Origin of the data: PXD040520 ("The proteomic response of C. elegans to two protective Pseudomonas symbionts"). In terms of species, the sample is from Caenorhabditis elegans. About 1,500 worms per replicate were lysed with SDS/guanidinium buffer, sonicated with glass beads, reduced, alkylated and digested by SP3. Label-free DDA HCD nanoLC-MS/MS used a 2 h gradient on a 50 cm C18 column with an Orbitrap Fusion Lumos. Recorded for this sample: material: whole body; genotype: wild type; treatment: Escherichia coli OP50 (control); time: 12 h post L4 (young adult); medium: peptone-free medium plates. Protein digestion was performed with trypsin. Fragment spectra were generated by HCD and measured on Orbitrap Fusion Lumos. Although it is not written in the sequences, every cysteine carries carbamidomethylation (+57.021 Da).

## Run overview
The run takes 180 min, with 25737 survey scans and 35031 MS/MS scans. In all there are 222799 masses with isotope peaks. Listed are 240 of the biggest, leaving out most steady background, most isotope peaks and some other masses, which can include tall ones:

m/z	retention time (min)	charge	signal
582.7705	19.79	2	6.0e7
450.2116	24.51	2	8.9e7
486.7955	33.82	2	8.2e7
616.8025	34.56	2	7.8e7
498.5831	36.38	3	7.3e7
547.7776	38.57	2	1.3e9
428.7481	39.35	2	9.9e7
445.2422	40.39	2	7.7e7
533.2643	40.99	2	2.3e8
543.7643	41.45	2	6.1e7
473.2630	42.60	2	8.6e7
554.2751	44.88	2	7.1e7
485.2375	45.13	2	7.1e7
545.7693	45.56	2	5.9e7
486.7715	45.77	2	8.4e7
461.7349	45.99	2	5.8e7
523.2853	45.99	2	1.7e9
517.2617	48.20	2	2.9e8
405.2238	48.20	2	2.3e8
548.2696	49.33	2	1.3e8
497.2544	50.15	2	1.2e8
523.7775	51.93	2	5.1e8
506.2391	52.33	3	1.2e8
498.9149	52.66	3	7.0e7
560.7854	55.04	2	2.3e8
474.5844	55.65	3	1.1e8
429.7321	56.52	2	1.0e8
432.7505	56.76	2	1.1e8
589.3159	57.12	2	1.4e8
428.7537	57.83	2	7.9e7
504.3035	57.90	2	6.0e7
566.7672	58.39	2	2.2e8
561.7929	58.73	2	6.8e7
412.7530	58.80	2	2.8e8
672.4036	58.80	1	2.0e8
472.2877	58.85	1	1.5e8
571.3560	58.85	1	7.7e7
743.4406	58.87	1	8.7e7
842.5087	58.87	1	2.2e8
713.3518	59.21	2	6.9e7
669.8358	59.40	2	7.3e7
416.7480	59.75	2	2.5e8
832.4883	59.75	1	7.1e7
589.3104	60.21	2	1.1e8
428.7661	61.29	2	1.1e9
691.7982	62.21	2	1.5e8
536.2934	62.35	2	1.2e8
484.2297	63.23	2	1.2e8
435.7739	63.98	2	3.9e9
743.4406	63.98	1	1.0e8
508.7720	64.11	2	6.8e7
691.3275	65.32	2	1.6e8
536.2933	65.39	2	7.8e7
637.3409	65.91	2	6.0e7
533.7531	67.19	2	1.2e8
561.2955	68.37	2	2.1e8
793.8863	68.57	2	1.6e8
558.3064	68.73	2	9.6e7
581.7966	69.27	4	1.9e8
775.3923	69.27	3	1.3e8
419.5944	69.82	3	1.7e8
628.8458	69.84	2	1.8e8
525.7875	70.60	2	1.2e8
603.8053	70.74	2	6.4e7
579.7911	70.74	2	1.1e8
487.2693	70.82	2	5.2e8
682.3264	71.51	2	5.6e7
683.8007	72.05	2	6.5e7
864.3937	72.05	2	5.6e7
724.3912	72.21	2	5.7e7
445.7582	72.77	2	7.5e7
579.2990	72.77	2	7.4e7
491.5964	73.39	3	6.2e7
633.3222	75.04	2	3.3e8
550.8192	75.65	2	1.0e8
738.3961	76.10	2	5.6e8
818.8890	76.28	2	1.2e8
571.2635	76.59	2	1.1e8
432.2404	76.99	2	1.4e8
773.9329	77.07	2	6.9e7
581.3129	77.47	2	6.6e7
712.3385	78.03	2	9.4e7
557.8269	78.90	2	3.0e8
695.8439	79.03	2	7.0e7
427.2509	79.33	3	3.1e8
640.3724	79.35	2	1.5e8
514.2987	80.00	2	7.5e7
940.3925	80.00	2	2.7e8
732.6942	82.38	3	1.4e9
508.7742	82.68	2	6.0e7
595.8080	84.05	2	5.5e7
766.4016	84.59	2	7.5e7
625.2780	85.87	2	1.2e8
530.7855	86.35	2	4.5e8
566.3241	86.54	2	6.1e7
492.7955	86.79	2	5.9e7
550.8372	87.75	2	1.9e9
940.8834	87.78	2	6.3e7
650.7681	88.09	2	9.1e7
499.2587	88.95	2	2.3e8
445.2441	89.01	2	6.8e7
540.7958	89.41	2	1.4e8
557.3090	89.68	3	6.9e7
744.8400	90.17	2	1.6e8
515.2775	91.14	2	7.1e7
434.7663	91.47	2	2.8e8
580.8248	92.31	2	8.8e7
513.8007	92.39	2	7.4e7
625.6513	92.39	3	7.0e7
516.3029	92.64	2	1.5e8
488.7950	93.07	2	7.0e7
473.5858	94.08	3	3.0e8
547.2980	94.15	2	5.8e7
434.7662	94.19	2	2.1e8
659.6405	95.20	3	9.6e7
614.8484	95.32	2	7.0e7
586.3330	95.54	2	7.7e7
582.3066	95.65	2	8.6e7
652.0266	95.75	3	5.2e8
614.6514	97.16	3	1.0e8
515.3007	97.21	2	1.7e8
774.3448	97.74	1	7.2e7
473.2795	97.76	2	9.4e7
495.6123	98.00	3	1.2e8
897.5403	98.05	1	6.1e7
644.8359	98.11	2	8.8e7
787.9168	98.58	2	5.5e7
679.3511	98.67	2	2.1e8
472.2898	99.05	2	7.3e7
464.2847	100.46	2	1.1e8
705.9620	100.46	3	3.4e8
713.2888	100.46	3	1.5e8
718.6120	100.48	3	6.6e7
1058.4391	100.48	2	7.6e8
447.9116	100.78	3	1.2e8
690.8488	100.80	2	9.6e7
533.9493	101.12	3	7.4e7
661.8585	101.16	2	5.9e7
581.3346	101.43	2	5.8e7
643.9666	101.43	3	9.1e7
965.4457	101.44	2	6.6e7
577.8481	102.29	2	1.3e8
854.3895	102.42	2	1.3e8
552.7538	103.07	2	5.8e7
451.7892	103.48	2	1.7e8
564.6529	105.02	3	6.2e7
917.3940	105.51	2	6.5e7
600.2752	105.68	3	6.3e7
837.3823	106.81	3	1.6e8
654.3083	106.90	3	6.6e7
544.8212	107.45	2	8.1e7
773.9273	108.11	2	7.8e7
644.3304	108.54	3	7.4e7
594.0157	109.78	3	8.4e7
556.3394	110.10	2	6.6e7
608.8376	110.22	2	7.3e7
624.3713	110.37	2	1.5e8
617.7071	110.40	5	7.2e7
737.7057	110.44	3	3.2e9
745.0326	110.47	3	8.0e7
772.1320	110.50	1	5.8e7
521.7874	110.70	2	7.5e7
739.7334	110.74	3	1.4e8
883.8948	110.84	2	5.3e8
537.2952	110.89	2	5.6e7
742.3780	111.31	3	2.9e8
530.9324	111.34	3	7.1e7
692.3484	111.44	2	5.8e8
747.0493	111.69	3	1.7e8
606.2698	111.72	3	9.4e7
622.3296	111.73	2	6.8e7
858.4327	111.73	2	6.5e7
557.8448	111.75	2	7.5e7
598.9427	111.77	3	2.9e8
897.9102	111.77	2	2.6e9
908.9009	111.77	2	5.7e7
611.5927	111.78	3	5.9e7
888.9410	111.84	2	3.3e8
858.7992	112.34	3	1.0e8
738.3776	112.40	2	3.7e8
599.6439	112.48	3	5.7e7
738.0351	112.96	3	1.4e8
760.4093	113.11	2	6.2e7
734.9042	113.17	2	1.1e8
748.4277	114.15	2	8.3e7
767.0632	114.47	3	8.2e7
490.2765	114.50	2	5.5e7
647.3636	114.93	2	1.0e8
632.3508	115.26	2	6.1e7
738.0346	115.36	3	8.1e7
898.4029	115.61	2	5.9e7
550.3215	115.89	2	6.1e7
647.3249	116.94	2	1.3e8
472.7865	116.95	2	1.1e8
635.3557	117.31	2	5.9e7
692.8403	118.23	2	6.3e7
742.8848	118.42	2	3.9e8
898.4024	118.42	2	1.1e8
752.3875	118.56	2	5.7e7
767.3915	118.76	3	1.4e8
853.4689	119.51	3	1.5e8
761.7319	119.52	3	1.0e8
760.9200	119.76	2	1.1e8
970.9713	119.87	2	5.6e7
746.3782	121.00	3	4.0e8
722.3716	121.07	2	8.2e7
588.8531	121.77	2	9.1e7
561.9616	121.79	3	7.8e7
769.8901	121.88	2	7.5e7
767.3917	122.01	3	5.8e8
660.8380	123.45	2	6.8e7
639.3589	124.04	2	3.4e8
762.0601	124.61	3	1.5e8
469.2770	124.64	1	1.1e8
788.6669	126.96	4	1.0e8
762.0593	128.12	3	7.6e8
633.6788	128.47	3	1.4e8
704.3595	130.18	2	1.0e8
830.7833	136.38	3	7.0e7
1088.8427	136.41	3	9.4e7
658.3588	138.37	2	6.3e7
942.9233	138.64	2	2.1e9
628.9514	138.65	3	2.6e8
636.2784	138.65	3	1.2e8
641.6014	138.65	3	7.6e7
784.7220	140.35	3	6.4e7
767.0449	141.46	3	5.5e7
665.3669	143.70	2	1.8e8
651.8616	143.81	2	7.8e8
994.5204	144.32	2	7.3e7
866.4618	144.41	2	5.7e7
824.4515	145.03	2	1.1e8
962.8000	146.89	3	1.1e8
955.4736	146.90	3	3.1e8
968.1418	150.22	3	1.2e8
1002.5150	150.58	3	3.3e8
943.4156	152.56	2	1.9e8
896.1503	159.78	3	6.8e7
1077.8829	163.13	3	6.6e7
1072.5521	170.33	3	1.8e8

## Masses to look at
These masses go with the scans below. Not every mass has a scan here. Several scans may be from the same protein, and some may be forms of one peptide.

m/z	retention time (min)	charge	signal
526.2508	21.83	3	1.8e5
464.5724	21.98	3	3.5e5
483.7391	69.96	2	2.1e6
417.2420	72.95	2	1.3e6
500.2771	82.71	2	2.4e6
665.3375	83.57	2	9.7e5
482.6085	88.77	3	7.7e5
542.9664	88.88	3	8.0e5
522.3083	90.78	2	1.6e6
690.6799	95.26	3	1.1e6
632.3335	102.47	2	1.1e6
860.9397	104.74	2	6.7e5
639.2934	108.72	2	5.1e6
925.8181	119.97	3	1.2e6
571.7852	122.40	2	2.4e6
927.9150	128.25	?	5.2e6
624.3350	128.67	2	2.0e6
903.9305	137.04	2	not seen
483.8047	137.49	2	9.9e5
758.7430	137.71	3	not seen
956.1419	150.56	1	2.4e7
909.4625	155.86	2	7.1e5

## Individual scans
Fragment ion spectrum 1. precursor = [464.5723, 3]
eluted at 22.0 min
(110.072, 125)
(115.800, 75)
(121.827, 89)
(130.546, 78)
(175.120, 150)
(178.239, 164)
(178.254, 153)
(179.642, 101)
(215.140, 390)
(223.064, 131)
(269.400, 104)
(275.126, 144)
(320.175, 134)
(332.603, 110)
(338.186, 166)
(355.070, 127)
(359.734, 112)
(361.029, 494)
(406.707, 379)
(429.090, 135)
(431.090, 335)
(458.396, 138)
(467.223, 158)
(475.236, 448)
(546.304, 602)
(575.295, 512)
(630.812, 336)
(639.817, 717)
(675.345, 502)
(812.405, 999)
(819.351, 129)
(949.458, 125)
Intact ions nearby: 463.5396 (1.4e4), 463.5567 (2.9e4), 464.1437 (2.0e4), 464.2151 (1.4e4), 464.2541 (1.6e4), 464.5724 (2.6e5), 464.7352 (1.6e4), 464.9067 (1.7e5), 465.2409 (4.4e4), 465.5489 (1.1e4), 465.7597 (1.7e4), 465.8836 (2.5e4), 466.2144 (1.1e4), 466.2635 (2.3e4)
Ranking:
1. IESIHHEGAATAR: 99%
Peaks accounted for: 110.072 [immonium H], 175.120 [y1], 215.140 [a2], 275.126 [HH internal], 320.175 [SIH-18 internal], 338.186 [SIH internal], 406.707 [y8^2], 475.236 [y9^2], 546.304 [y6], 575.295 [y11^2], 630.812 [y12-18^2], 639.817 [y12^2], 675.345 [y7], 812.405 [y8], 949.458 [y9]

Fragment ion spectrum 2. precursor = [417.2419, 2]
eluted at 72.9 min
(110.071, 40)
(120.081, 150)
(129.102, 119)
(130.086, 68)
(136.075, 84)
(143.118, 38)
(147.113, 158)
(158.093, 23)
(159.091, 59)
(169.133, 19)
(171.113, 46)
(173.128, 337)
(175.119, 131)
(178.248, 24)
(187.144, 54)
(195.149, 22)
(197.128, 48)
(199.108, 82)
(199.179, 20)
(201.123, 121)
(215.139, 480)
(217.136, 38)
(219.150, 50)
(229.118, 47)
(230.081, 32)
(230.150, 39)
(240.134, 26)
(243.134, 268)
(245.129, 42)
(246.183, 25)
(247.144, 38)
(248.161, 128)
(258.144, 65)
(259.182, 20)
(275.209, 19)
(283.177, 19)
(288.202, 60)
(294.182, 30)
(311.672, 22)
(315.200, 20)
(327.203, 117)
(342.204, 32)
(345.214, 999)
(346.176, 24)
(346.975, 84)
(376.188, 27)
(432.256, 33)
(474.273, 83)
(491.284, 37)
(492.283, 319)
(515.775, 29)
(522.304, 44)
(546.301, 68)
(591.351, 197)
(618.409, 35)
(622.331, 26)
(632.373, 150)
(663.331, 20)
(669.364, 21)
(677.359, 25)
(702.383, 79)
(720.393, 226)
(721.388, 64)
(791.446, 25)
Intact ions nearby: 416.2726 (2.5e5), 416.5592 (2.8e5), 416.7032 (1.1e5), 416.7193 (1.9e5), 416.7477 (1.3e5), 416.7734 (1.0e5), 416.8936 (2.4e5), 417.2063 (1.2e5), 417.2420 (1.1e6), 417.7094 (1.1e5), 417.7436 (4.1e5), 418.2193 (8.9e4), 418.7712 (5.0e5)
Ranking:
1. LEVFPTK: 99%
Peaks accounted for: 120.081 [immonium F], 129.102 [y1-18], 130.086 [y1-17], 147.113 [y1], 171.113 [PT-28 internal], 199.108 [PT internal], 201.123 [EV-28 internal], 215.139 [a2], 217.136 [FP-28 internal], 219.150 [VF-28 internal], 229.118 [EV internal], 230.150 [y2-18], 243.134 [b2], 245.129 [FP internal], 247.144 [VF internal], 248.161 [y2], 327.203 [y3-18], 342.204 [b3], 345.214 [y3], 346.176 [FPT internal], 376.188 [EVF internal], 474.273 [y4-18], 492.283 [y4], 591.351 [y5], 669.364 [b6-18], 702.383 [y6-18], 720.393 [y6]

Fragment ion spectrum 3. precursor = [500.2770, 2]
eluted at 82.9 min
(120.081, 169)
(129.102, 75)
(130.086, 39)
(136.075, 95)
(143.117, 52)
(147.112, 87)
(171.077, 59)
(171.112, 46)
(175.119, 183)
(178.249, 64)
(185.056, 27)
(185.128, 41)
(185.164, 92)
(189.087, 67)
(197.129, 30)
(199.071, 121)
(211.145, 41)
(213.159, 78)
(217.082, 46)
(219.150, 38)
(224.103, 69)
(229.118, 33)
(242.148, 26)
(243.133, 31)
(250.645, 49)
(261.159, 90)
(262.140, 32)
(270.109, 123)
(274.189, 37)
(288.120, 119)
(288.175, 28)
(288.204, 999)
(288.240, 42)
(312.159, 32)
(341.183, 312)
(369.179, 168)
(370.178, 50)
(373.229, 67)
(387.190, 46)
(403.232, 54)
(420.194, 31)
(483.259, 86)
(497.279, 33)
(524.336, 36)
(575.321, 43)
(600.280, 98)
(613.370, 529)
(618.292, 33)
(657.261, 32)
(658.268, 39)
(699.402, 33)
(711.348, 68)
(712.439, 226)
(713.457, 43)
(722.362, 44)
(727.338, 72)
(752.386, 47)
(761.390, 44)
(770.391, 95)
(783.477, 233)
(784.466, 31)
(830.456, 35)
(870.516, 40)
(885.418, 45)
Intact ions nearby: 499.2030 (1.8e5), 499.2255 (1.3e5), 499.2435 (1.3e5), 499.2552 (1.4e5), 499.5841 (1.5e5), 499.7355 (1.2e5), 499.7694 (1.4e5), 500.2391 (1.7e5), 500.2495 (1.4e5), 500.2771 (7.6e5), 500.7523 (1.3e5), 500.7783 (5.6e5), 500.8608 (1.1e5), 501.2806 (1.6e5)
Ranking:
1. ESAVLPDIR: 99%
Peaks accounted for: 143.117 [AV-28 internal], 171.112 [AV internal], 175.119 [y1], 185.164 [VL-28 internal], 189.087 [a2], 199.071 [b2-18], 211.145 [LP internal], 213.159 [VL internal], 217.082 [b2], 229.118 [DI internal], 250.645 [y4^2], 270.109 [b3-18], 288.120 [b3], 288.204 [y2], 369.179 [b4-18], 387.190 [b4], 403.232 [y3], 483.259 [y4-17], 613.370 [y5], 712.439 [y6], 783.477 [y7], 870.516 [y8]

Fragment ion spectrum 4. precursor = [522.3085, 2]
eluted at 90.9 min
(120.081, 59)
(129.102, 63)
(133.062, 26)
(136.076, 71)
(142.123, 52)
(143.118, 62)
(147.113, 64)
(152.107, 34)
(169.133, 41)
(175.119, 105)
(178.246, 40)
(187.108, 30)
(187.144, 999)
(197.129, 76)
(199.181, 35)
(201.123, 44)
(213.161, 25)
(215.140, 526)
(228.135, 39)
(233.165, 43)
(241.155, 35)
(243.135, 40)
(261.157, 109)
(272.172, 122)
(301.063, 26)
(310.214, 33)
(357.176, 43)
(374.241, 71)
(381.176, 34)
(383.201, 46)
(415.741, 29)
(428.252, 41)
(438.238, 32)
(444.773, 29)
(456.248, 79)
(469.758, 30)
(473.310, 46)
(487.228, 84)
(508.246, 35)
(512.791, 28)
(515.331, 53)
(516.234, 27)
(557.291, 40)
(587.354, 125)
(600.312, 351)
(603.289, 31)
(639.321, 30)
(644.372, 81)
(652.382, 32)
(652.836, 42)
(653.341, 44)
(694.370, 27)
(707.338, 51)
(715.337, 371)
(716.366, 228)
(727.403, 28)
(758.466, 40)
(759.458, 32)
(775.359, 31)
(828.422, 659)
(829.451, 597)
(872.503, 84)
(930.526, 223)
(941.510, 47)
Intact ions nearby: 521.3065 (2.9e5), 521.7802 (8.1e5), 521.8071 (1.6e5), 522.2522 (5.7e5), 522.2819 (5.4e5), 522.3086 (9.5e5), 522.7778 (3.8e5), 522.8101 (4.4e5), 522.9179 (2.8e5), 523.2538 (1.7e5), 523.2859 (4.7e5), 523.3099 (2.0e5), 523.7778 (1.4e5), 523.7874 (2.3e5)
Ranking:
1. LTLENVINK: 99%
Peaks accounted for: 129.102 [y1-18], 147.113 [y1], 187.144 [a2], 197.129 [b2-18], 215.140 [b2], 261.157 [y2], 310.214 [b3-18], 357.176 [LEN internal], 374.241 [y3], 456.248 [LENV internal], 473.310 [y4], 587.354 [y5], 930.526 [y8]

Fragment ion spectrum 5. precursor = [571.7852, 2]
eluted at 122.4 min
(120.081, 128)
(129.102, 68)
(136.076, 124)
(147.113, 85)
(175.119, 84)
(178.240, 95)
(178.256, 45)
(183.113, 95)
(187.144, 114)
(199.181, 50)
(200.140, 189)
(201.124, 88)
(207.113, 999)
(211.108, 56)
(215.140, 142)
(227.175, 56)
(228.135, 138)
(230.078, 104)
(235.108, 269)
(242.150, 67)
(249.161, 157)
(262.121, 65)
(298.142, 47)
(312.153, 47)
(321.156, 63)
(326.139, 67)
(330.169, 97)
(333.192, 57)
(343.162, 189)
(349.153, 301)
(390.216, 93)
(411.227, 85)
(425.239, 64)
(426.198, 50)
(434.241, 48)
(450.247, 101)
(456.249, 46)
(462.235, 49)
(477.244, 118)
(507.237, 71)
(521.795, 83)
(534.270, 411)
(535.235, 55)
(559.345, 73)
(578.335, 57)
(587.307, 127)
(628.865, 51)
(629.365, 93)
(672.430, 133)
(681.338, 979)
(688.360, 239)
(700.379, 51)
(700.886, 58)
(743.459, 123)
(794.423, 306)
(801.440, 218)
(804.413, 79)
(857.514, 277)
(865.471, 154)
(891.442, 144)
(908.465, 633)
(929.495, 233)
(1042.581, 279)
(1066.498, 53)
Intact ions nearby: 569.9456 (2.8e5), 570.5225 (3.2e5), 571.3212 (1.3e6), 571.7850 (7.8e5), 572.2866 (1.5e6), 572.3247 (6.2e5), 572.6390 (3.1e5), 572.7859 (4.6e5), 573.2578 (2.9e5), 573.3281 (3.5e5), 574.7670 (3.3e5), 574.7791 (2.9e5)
Ranking:
1. SFNIFGSGWK: 99%
Peaks accounted for: 120.081 [immonium F], 129.102 [y1-18], 147.113 [y1], 200.140 [NI-28 internal], 207.113 [a2], 228.135 [NI internal], 235.108 [b2], 262.121 [FN internal], 321.156 [a3], 333.192 [y2], 349.153 [b3], 390.216 [y3], 434.241 [a4], 462.235 [b4], 477.244 [y4], 534.270 [y5], 681.338 [y6], 794.423 [y7], 891.442 [y8-17], 908.465 [y8]

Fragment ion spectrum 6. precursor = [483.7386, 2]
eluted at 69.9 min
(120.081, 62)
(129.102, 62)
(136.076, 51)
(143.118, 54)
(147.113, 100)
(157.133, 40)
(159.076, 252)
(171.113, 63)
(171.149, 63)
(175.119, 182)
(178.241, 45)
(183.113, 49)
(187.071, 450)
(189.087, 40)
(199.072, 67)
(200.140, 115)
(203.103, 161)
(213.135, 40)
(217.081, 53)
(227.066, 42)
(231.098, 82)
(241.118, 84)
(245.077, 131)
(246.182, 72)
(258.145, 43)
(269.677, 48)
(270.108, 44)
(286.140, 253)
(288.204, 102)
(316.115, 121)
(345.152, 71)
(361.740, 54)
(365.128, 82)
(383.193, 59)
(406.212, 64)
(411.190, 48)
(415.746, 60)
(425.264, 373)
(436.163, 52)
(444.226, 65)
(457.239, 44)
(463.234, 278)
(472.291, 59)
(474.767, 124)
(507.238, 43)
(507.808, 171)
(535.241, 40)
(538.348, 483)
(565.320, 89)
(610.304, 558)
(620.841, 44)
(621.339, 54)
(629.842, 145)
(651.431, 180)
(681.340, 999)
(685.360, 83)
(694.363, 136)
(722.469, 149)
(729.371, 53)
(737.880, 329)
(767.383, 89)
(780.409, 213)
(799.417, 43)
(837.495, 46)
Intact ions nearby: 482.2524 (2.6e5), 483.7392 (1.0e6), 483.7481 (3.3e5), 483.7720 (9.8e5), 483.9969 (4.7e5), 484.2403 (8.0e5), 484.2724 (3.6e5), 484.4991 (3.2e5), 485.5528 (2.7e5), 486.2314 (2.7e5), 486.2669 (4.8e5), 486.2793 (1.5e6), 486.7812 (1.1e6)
Ranking:
1. DAVAFGCVK: 99%
Peaks accounted for: 120.081 [immonium F], 129.102 [y1-18], 143.118 [AV-28 internal], 147.113 [y1], 159.076 [a2], 171.113 [AV internal], 187.071 [b2], 246.182 [y2], 258.145 [a3], 286.140 [b3], 365.128 [FGC internal], 406.212 [y3], 436.163 [AFGC internal], 463.234 [y4], 610.304 [y5], 681.340 [y6], 780.409 [y7]
Likely interfering peptide: EDALLHLR, charge 2, m/z 483.77; its peaks: 175.119 [y1], 245.077 [b2], 288.204 [y2], 316.115 [b3], 425.264 [y3], 538.348 [y4], 651.431 [y5], 722.469 [y6], 837.495 [y7]

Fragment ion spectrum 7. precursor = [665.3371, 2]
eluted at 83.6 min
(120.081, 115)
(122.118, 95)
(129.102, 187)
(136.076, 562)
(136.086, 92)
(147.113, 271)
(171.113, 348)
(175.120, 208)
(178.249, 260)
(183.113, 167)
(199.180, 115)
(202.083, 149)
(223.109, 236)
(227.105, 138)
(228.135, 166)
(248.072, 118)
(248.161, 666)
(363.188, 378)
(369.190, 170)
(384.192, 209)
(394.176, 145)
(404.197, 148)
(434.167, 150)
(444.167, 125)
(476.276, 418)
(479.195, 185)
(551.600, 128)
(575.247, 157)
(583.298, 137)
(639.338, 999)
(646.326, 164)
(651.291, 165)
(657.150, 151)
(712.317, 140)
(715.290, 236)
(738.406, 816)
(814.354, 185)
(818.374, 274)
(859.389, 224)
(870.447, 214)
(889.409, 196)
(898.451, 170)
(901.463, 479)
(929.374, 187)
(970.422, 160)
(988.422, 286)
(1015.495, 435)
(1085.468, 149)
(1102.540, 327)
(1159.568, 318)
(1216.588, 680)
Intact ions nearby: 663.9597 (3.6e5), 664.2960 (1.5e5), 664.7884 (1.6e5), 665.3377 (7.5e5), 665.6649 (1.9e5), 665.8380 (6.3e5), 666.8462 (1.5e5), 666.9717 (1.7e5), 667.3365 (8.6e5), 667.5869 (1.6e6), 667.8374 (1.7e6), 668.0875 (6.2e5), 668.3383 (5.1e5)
Ranking:
1. LGGSNYVYLDTK: 99%
Peaks accounted for: 129.102 [y1-18], 136.076 [immonium Y], 147.113 [y1], 171.113 [b2], 202.083 [SN internal], 228.135 [b3], 248.161 [y2], 363.188 [y3], 476.276 [y4], 575.247 [b6-17], 639.338 [y5], 738.406 [y6], 901.463 [y7], 1102.540 [y9], 1159.568 [y10], 1216.588 [y11]

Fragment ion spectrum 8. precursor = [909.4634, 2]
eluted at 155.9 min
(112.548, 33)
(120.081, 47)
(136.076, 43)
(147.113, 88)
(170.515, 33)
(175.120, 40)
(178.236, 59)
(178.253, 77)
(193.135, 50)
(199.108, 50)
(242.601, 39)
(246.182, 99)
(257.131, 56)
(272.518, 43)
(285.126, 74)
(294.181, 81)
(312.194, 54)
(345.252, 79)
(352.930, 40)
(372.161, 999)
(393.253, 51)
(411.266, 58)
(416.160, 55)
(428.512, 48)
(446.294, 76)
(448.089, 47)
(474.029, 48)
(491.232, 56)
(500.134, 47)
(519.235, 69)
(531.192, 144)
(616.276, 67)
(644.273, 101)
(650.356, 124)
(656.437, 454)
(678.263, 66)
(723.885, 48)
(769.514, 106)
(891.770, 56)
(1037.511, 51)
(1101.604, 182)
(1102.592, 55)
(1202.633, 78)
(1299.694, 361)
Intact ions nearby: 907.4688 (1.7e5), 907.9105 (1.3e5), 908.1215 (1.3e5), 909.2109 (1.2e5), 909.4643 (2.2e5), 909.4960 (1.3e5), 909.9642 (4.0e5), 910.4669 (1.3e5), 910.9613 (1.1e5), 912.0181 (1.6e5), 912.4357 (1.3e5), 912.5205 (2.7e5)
Ranking:
1. (pyro)-QIM(ox)FPTGCDIPLTVVK: 99%
Peaks accounted for: 120.081 [immonium F], 147.113 [y1], 199.108 [PT internal], 246.182 [y2], 294.181 [PLT-18 internal], 312.194 [PLT internal], 345.252 [y3], 372.161 [b3], 416.160 [PTGC internal], 446.294 [y4], 491.232 [a4], 519.235 [b4], 531.192 [PTGCD internal], 616.276 [b5], 644.273 [PTGCDI internal], 650.356 [y12^2], 656.437 [y6], 723.885 [y13^2], 769.514 [y7], 1101.604 [y10], 1202.633 [y11], 1299.694 [y12]

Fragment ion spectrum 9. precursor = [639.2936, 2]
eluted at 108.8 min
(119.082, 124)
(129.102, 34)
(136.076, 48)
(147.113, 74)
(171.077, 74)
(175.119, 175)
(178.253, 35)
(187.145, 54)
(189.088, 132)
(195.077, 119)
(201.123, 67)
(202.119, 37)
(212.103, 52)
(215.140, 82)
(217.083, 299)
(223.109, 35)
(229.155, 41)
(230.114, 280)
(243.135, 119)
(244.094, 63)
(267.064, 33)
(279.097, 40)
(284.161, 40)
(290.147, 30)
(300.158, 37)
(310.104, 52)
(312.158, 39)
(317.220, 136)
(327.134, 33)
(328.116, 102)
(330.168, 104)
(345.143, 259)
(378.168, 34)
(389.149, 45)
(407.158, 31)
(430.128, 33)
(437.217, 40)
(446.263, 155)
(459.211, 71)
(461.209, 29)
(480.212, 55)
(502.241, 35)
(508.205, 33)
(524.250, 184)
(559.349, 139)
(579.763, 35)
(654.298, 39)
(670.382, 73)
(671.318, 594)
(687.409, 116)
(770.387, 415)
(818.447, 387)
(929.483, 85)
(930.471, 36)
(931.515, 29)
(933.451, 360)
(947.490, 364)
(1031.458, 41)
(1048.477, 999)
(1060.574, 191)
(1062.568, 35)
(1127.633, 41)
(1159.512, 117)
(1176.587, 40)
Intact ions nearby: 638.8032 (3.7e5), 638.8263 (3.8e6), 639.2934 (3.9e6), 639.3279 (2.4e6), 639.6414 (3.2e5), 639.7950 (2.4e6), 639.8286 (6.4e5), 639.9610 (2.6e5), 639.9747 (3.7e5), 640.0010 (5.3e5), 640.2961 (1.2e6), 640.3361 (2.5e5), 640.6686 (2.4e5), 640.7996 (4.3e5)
Ranking:
1. TQDYVFSFDR: 99%
Peaks accounted for: 136.076 [immonium Y], 175.119 [y1], 202.119 [a2], 212.103 [b2-18], 230.114 [b2], 244.094 [QD internal], 279.097 [DY internal], 290.147 [y2], 327.134 [b3-18], 328.116 [b3-17], 345.143 [b3], 378.168 [DYV internal], 407.158 [QDY internal], 437.217 [y3], 480.212 [a4], 508.205 [b4], 524.250 [y4], 579.763 [y9-18^2], 671.318 [y5], 770.387 [y6], 933.451 [y7], 1031.458 [y8-17], 1048.477 [y8], 1159.512 [y9-17]
Likely interfering peptide: TDLEMQIEGLK, charge 2, m/z 638.83; its peaks: 147.113 [y1], 217.083 [b2], 317.220 [y3], 330.168 [b3], 446.263 [y4], 459.211 [b4], 559.349 [y5], 687.409 [y6], 818.447 [y7], 947.490 [y8], 1060.574 [y9]

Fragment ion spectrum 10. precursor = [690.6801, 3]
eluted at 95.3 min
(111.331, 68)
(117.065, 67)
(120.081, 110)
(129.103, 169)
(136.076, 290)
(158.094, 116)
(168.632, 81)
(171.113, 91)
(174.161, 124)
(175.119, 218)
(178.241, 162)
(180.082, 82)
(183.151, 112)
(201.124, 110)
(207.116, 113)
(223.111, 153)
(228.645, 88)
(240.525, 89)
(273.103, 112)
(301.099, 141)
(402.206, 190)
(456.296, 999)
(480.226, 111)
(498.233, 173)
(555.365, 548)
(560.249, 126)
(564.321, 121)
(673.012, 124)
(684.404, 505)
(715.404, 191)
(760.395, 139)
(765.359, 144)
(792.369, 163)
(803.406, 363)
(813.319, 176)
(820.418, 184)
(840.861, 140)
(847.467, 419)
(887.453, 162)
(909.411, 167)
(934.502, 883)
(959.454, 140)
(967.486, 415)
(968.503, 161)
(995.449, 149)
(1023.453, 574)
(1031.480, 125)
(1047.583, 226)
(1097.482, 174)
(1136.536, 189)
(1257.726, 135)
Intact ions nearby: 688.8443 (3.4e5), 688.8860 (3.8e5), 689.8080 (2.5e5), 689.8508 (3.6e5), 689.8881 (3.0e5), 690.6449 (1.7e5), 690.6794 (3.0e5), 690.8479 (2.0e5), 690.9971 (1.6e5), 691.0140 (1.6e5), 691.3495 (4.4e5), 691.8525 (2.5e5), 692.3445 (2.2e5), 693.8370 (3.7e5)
Ranking:
1. SGSSEGNHGPIISYEVPLAR: 90%
Peaks accounted for: 117.065 [a2], 136.076 [immonium Y], 158.094 [y1-17], 175.119 [y1], 201.124 [IS internal], 456.296 [y4], 555.365 [y5], 684.404 [y6], 813.319 [b9], 847.467 [y7], 934.502 [y8], 1023.453 [b11], 1047.583 [y9], 1136.536 [b12], 1257.726 [y11]

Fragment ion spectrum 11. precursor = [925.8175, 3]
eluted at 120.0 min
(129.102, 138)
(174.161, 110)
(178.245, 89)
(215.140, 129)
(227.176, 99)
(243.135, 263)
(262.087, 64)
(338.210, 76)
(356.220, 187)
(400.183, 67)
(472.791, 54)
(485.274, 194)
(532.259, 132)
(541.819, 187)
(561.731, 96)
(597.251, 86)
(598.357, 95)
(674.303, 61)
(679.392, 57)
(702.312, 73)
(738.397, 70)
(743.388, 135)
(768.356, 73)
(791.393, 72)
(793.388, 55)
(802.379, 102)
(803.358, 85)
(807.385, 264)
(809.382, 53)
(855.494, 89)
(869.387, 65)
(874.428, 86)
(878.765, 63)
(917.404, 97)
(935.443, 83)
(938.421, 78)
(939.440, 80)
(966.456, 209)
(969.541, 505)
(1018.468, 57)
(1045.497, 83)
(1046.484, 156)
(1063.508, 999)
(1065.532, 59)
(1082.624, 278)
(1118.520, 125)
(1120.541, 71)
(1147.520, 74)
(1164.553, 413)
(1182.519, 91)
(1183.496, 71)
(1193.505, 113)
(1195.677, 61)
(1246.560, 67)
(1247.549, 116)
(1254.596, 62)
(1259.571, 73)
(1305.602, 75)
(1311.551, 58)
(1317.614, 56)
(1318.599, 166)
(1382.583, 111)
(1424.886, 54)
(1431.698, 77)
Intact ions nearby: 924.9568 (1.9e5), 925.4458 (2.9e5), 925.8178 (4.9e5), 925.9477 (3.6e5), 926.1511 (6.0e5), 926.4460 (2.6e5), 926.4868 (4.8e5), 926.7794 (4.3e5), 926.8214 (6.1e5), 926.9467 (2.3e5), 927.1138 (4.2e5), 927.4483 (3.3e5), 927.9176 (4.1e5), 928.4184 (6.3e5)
Ranking:
1. SGSSVKPVLNILETSVTPPTYNETNK: 90%
Peaks accounted for: 129.102 [y1-18], 215.140 [LE-28 internal], 227.176 [IL internal], 243.135 [LE internal], 338.210 [ILE-18 internal], 356.220 [ILE internal], 400.183 [b5-18], 485.274 [b10^2], 532.259 [y9^2], 541.819 [b11^2], 598.357 [b12^2], 702.312 [PPTYNE internal], 768.356 [y6], 855.494 [b9], 966.456 [y8], 969.541 [b10], 1045.497 [y9-18], 1046.484 [y9-17], 1063.508 [y9], 1082.624 [b11], 1147.520 [y10-17], 1164.553 [y10]

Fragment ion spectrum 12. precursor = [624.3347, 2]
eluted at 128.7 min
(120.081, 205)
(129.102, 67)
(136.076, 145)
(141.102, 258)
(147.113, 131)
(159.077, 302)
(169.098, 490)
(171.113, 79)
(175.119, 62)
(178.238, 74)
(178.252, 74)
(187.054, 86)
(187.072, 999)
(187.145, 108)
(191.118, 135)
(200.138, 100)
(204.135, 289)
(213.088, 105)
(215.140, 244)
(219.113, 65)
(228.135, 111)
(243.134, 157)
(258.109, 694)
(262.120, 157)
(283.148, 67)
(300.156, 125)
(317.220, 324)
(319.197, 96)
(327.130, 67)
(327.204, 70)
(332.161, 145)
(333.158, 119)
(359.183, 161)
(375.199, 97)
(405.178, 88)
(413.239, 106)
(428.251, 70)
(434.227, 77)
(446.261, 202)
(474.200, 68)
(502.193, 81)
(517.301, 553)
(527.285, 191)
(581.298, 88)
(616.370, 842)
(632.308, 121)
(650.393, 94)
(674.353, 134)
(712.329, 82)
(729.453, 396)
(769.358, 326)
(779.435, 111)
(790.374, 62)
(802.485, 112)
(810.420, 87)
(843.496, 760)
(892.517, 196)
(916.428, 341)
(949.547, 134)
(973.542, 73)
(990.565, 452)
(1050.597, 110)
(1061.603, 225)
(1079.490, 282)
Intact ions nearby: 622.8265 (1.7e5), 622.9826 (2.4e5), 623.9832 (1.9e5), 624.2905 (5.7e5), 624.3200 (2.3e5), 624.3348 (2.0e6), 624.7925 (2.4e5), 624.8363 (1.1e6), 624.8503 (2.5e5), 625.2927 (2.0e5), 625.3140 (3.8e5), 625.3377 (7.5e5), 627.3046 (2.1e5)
Ranking:
1. DAAFNIVAEIGK: 99%
Peaks accounted for: 120.081 [immonium F], 129.102 [y1-18], 147.113 [y1], 159.077 [a2], 171.113 [VA internal], 187.072 [b2], 191.118 [AF-28 internal], 200.138 [NI-28 internal], 204.135 [y2], 215.140 [EI-28 internal], 219.113 [AF internal], 228.135 [NI internal], 243.134 [EI internal], 258.109 [b3], 262.120 [FN internal], 300.156 [VAE internal], 317.220 [y3], 327.204 [NIV internal], 333.158 [AFN internal], 405.178 [b4], 413.239 [IVAE internal], 428.251 [y4-18], 446.261 [y4], 502.193 [b5-17], 517.301 [y5], 616.370 [y6], 632.308 [b6], 729.453 [y7], 843.496 [y8], 973.542 [y9-17], 990.565 [y9], 1061.603 [y10]

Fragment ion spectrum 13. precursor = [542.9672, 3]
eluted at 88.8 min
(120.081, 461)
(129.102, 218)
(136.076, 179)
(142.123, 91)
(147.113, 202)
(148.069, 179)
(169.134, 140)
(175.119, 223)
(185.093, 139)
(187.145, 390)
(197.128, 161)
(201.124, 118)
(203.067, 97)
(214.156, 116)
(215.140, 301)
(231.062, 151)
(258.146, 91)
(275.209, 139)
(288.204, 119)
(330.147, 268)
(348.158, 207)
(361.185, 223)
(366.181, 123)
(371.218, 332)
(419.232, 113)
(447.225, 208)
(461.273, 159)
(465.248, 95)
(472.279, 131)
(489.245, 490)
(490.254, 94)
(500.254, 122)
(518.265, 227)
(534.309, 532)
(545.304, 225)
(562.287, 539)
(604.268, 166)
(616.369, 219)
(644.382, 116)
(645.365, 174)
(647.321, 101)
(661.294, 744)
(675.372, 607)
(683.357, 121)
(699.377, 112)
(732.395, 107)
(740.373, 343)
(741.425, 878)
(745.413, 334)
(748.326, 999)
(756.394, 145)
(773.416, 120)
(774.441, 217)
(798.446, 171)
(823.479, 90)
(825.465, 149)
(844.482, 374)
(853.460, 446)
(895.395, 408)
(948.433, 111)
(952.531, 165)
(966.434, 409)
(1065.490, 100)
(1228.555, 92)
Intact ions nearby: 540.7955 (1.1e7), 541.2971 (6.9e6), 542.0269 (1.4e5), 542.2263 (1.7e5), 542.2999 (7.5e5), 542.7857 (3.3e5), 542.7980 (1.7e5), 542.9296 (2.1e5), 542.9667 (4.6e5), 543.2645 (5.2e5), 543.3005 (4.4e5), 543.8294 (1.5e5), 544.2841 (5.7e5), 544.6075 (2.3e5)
Ranking:
1. VEHVAFGLVLGDDKK: 99%
Peaks accounted for: 120.081 [immonium F], 129.102 [y1-18], 147.113 [y1], 201.124 [a2], 275.209 [y2], 366.181 [b3], 465.248 [b4], 562.287 [y5], 675.372 [y6], 683.357 [b6], 732.395 [b14-17^2], 740.373 [b7], 774.441 [y7], 825.465 [a8], 853.460 [b8], 952.531 [b9]
Likely interfering peptide: ITPSYVAFSGDQGER, charge 3, m/z 542.93; its peaks: 175.119 [y1], 215.140 [b2], 361.185 [y3], 489.245 [y4], 604.268 [y5], 661.294 [y6], 748.326 [y7], 895.395 [y8], 966.434 [y9]

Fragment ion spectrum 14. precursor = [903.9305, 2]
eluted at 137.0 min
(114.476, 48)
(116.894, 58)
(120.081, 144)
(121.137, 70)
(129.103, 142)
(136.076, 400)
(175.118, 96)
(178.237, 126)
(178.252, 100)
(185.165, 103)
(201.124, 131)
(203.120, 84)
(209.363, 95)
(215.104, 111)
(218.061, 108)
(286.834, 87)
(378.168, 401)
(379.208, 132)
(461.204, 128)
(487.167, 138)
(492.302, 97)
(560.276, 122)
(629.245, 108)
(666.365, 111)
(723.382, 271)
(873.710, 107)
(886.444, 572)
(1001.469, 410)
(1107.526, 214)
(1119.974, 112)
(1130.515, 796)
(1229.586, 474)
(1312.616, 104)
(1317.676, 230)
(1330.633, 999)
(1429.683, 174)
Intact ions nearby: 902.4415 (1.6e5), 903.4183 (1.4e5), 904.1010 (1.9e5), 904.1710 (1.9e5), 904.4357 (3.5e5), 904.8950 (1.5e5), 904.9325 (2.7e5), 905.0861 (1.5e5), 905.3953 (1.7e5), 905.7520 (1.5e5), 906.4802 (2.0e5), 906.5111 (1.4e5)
Ranking:
1. VDYVTVEDYGSSIFGR: 99%
Peaks accounted for: 120.081 [immonium F], 136.076 [immonium Y], 175.118 [y1], 201.124 [VT internal], 215.104 [b2], 378.168 [b3], 379.208 [y3], 492.302 [y4], 560.276 [b5-18], 666.365 [y6], 723.382 [y7], 886.444 [y8], 1001.469 [y9], 1130.515 [y10], 1229.586 [y11], 1312.616 [y12-18], 1330.633 [y12], 1429.683 [y13]

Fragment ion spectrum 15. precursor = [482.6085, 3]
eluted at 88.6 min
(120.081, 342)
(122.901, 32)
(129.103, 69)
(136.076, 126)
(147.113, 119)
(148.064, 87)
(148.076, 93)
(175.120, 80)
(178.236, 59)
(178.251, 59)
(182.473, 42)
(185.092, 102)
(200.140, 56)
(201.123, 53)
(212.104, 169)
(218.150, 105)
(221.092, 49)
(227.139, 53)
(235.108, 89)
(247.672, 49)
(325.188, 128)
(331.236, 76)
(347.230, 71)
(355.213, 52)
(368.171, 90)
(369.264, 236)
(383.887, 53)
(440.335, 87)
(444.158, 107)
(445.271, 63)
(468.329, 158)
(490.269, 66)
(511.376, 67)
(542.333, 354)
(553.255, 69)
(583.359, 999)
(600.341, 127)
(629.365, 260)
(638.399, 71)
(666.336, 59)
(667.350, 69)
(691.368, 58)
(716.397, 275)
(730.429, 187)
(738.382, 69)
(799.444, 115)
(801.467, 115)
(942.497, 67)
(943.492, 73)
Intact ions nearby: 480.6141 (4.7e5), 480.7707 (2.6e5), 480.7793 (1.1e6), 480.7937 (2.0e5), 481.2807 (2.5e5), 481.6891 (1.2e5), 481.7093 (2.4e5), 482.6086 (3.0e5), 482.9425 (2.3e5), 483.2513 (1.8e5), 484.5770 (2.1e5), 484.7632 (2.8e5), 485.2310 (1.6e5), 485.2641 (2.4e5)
Ranking:
1. RVLVDFSSPNIAK: 99%
Peaks accounted for: 120.081 [b2-17^2], 129.103 [y1-18], 147.113 [y1], 185.092 [SP internal], 200.140 [y2-18], 201.123 [y2-17], 212.104 [PN internal], 218.150 [y2], 235.108 [FS internal], 325.188 [PNI internal], 331.236 [y3], 369.264 [b3], 440.335 [a4], 468.329 [b4], 542.333 [y5], 583.359 [b5], 629.365 [y6], 716.397 [y7], 730.429 [b6], 799.444 [b7-18]

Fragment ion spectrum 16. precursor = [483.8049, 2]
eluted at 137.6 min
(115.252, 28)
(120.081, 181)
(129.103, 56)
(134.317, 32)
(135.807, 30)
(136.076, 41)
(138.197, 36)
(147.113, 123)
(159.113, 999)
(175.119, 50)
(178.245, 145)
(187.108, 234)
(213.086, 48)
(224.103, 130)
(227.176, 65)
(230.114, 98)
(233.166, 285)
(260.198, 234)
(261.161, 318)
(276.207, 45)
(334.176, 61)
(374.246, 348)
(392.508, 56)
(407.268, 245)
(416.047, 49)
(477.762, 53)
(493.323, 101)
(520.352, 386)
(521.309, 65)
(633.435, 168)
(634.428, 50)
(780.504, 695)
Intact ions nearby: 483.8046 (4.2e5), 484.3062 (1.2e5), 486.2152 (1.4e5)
Ranking:
1. SVFIIFLK: 99%
Peaks accounted for: 120.081 [immonium F], 129.103 [y1-18], 147.113 [y1], 159.113 [a2], 187.108 [b2], 227.176 [II internal], 233.166 [FI-28 internal], 260.198 [y2], 261.161 [FI internal], 334.176 [b3], 374.246 [FII internal], 407.268 [y3], 520.352 [y4], 633.435 [y5], 780.504 [y6]

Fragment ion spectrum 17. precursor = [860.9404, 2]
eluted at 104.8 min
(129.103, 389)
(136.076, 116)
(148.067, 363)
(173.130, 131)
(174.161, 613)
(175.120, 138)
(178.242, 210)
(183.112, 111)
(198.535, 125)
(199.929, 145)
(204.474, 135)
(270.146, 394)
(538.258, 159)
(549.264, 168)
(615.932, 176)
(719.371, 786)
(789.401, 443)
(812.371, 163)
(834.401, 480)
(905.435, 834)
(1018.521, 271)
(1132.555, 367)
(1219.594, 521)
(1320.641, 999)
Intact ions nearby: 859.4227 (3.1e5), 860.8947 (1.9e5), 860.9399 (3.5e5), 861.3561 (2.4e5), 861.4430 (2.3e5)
Ranking:
1. LSSITSNLAN(deam)GITGSER: 99%
Peaks accounted for: 173.130 [a2], 175.120 [y1], 183.112 [b2-18], 270.146 [b3-18], 549.264 [y5], 719.371 [y7], 834.401 [y8], 905.435 [y9], 1018.521 [y10], 1132.555 [y11], 1219.594 [y12], 1320.641 [y13]

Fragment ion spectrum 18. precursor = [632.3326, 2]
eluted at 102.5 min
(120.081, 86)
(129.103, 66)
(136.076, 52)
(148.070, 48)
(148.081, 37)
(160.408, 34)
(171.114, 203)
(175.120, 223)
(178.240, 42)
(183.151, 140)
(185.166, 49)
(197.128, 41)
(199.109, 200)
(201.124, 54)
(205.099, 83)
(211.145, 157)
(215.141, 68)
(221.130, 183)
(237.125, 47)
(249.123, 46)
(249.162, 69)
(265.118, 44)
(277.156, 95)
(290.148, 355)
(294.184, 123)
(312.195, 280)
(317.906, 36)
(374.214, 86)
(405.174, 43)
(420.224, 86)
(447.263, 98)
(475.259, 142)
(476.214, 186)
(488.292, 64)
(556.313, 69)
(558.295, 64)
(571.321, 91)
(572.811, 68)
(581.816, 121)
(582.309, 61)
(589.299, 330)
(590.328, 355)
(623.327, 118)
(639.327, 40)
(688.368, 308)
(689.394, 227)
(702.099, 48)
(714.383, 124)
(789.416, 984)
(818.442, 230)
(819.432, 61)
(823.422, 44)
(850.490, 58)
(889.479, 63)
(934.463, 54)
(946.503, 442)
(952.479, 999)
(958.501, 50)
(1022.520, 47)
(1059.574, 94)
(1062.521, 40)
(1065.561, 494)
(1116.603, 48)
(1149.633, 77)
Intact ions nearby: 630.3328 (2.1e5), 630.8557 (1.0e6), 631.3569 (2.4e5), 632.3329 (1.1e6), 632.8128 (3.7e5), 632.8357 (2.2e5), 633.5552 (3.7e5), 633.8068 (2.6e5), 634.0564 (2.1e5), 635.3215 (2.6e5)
Ranking:
1. TPLYTVLADDR: 99%
Peaks accounted for: 136.076 [immonium Y], 171.114 [a2], 175.120 [y1], 183.151 [PL-28 internal], 199.109 [b2], 201.124 [TV internal], 211.145 [PL internal], 237.125 [YT-28 internal], 249.162 [LY-28 internal], 265.118 [YT internal], 277.156 [LY internal], 290.148 [y2], 294.184 [b3-18], 312.195 [b3], 405.174 [y3], 447.263 [a4], 475.259 [b4], 476.214 [y4], 558.295 [b5-18], 572.811 [y10-18^2], 581.816 [y10^2], 589.299 [y5], 623.327 [precursor-18^2], 688.368 [y6], 789.416 [y7], 934.463 [y8-18], 952.479 [y8], 1065.561 [y9]

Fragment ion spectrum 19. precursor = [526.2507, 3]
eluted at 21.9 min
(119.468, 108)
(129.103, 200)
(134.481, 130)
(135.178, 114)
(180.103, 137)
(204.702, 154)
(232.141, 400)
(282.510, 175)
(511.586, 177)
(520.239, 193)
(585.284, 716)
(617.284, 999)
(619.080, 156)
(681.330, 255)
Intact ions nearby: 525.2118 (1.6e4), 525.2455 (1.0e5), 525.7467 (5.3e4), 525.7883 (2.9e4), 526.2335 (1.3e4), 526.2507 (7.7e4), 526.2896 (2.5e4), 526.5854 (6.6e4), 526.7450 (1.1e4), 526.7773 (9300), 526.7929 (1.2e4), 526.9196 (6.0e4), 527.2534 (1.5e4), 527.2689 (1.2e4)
Ranking:
1. TNKPDM(ox)LREEDGR: 85%
2. none of these: 15%
Peaks accounted for: 232.141 [y2], 520.239 [precursor-18^3], 585.284 [y10-64^2], 617.284 [y10^2], 681.330 [y11^2]

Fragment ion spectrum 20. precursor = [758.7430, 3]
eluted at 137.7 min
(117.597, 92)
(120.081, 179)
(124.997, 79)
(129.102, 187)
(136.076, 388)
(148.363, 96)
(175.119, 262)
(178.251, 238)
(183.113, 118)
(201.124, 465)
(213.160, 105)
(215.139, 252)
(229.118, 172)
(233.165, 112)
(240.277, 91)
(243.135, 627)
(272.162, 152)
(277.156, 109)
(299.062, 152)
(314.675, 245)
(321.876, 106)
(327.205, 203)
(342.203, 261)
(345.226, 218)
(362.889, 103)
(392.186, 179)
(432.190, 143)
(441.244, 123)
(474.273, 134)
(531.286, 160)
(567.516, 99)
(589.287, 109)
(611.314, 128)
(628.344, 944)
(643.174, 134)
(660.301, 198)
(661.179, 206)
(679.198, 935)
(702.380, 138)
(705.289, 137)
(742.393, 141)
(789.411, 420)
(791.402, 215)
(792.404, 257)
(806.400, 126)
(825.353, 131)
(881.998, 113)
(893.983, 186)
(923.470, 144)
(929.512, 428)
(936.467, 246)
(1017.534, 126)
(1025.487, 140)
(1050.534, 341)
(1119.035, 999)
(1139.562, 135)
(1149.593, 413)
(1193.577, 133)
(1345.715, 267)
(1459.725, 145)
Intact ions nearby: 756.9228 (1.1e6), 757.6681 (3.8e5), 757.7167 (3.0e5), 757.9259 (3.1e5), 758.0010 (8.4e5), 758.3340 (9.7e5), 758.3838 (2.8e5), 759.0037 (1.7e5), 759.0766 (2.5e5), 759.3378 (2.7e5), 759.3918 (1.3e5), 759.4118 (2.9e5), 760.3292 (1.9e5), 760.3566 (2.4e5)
Ranking:
1. LEVFPTKNPVVNFSLEDIGR: 99%
Peaks accounted for: 120.081 [immonium F], 175.119 [y1], 215.139 [a2], 243.135 [b2], 327.205 [PTK internal], 342.203 [b3], 345.226 [y3], 441.244 [PTKN internal], 474.273 [FPTK internal], 702.380 [y6], 789.411 [y7], 929.512 [b8], 1149.593 [y10], 1345.715 [y12]

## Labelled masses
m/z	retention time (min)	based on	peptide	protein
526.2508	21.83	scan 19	TNKPDM(ox)LREEDGR	rars-1
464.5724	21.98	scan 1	IESIHHEGAATAR	ppw-2
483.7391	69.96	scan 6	DAVAFGCVK	rars-1
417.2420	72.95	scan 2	LEVFPTK	ppw-2
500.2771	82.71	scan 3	ESAVLPDIR	ppw-2
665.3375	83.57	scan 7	LGGSNYVYLDTK	ppw-2
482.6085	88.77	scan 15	RVLVDFSSPNIAK	rars-1
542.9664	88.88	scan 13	VEHVAFGLVLGDDKK	rars-1
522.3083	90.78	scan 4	LTLENVINK	ppw-2
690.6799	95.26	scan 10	SGSSEGNHGPIISYEVPLAR	ppw-2
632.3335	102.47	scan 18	TPLYTVLADDR	ppw-2
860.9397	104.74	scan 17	LSSITSNLAN(deam)GITGSER	ppw-2
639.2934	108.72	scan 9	TQDYVFSFDR	rars-1
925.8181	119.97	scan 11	SGSSVKPVLNILETSVTPPTYNETNK	vha-5
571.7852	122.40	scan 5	SFNIFGSGWK	vha-5
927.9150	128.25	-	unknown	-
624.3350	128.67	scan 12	DAAFNIVAEIGK	vha-5
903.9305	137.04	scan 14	VDYVTVEDYGSSIFGR	rars-1
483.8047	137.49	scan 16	SVFIIFLK	vha-5
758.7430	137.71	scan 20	LEVFPTKNPVVNFSLEDIGR	ppw-2
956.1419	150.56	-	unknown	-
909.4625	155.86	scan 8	(pyro)-QIM(ox)FPTGCDIPLTVVK	rars-1

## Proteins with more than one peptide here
- Scans 1, 2, 3, 4, 7, 10, 17, 18 and 20: 9 peptides of Piwi domain-containing protein (ppw-2, Q9N585). These scans cover residues 207-226, 334-350, 375-387, 458-466, 650-658, 663-674, 766-785 and 878-888 of its 975 residues.
- Scans 5, 11, 12 and 16: 4 peptides of V-type proton ATPase 116 kDa subunit a 2 (vha-5, G5EEK9). These scans cover residues 20-31, 220-227, 347-372 and 474-483 of its 873 residues.
- Scans 6, 8, 9, 13, 14, 15 and 19: 7 peptides of Probable arginine--tRNA ligase, cytoplasmic (rars-1, Q19825). These scans cover residues 117-132, 245-257, 403-431, 490-504, 550-558 and 567-576 of its 713 residues.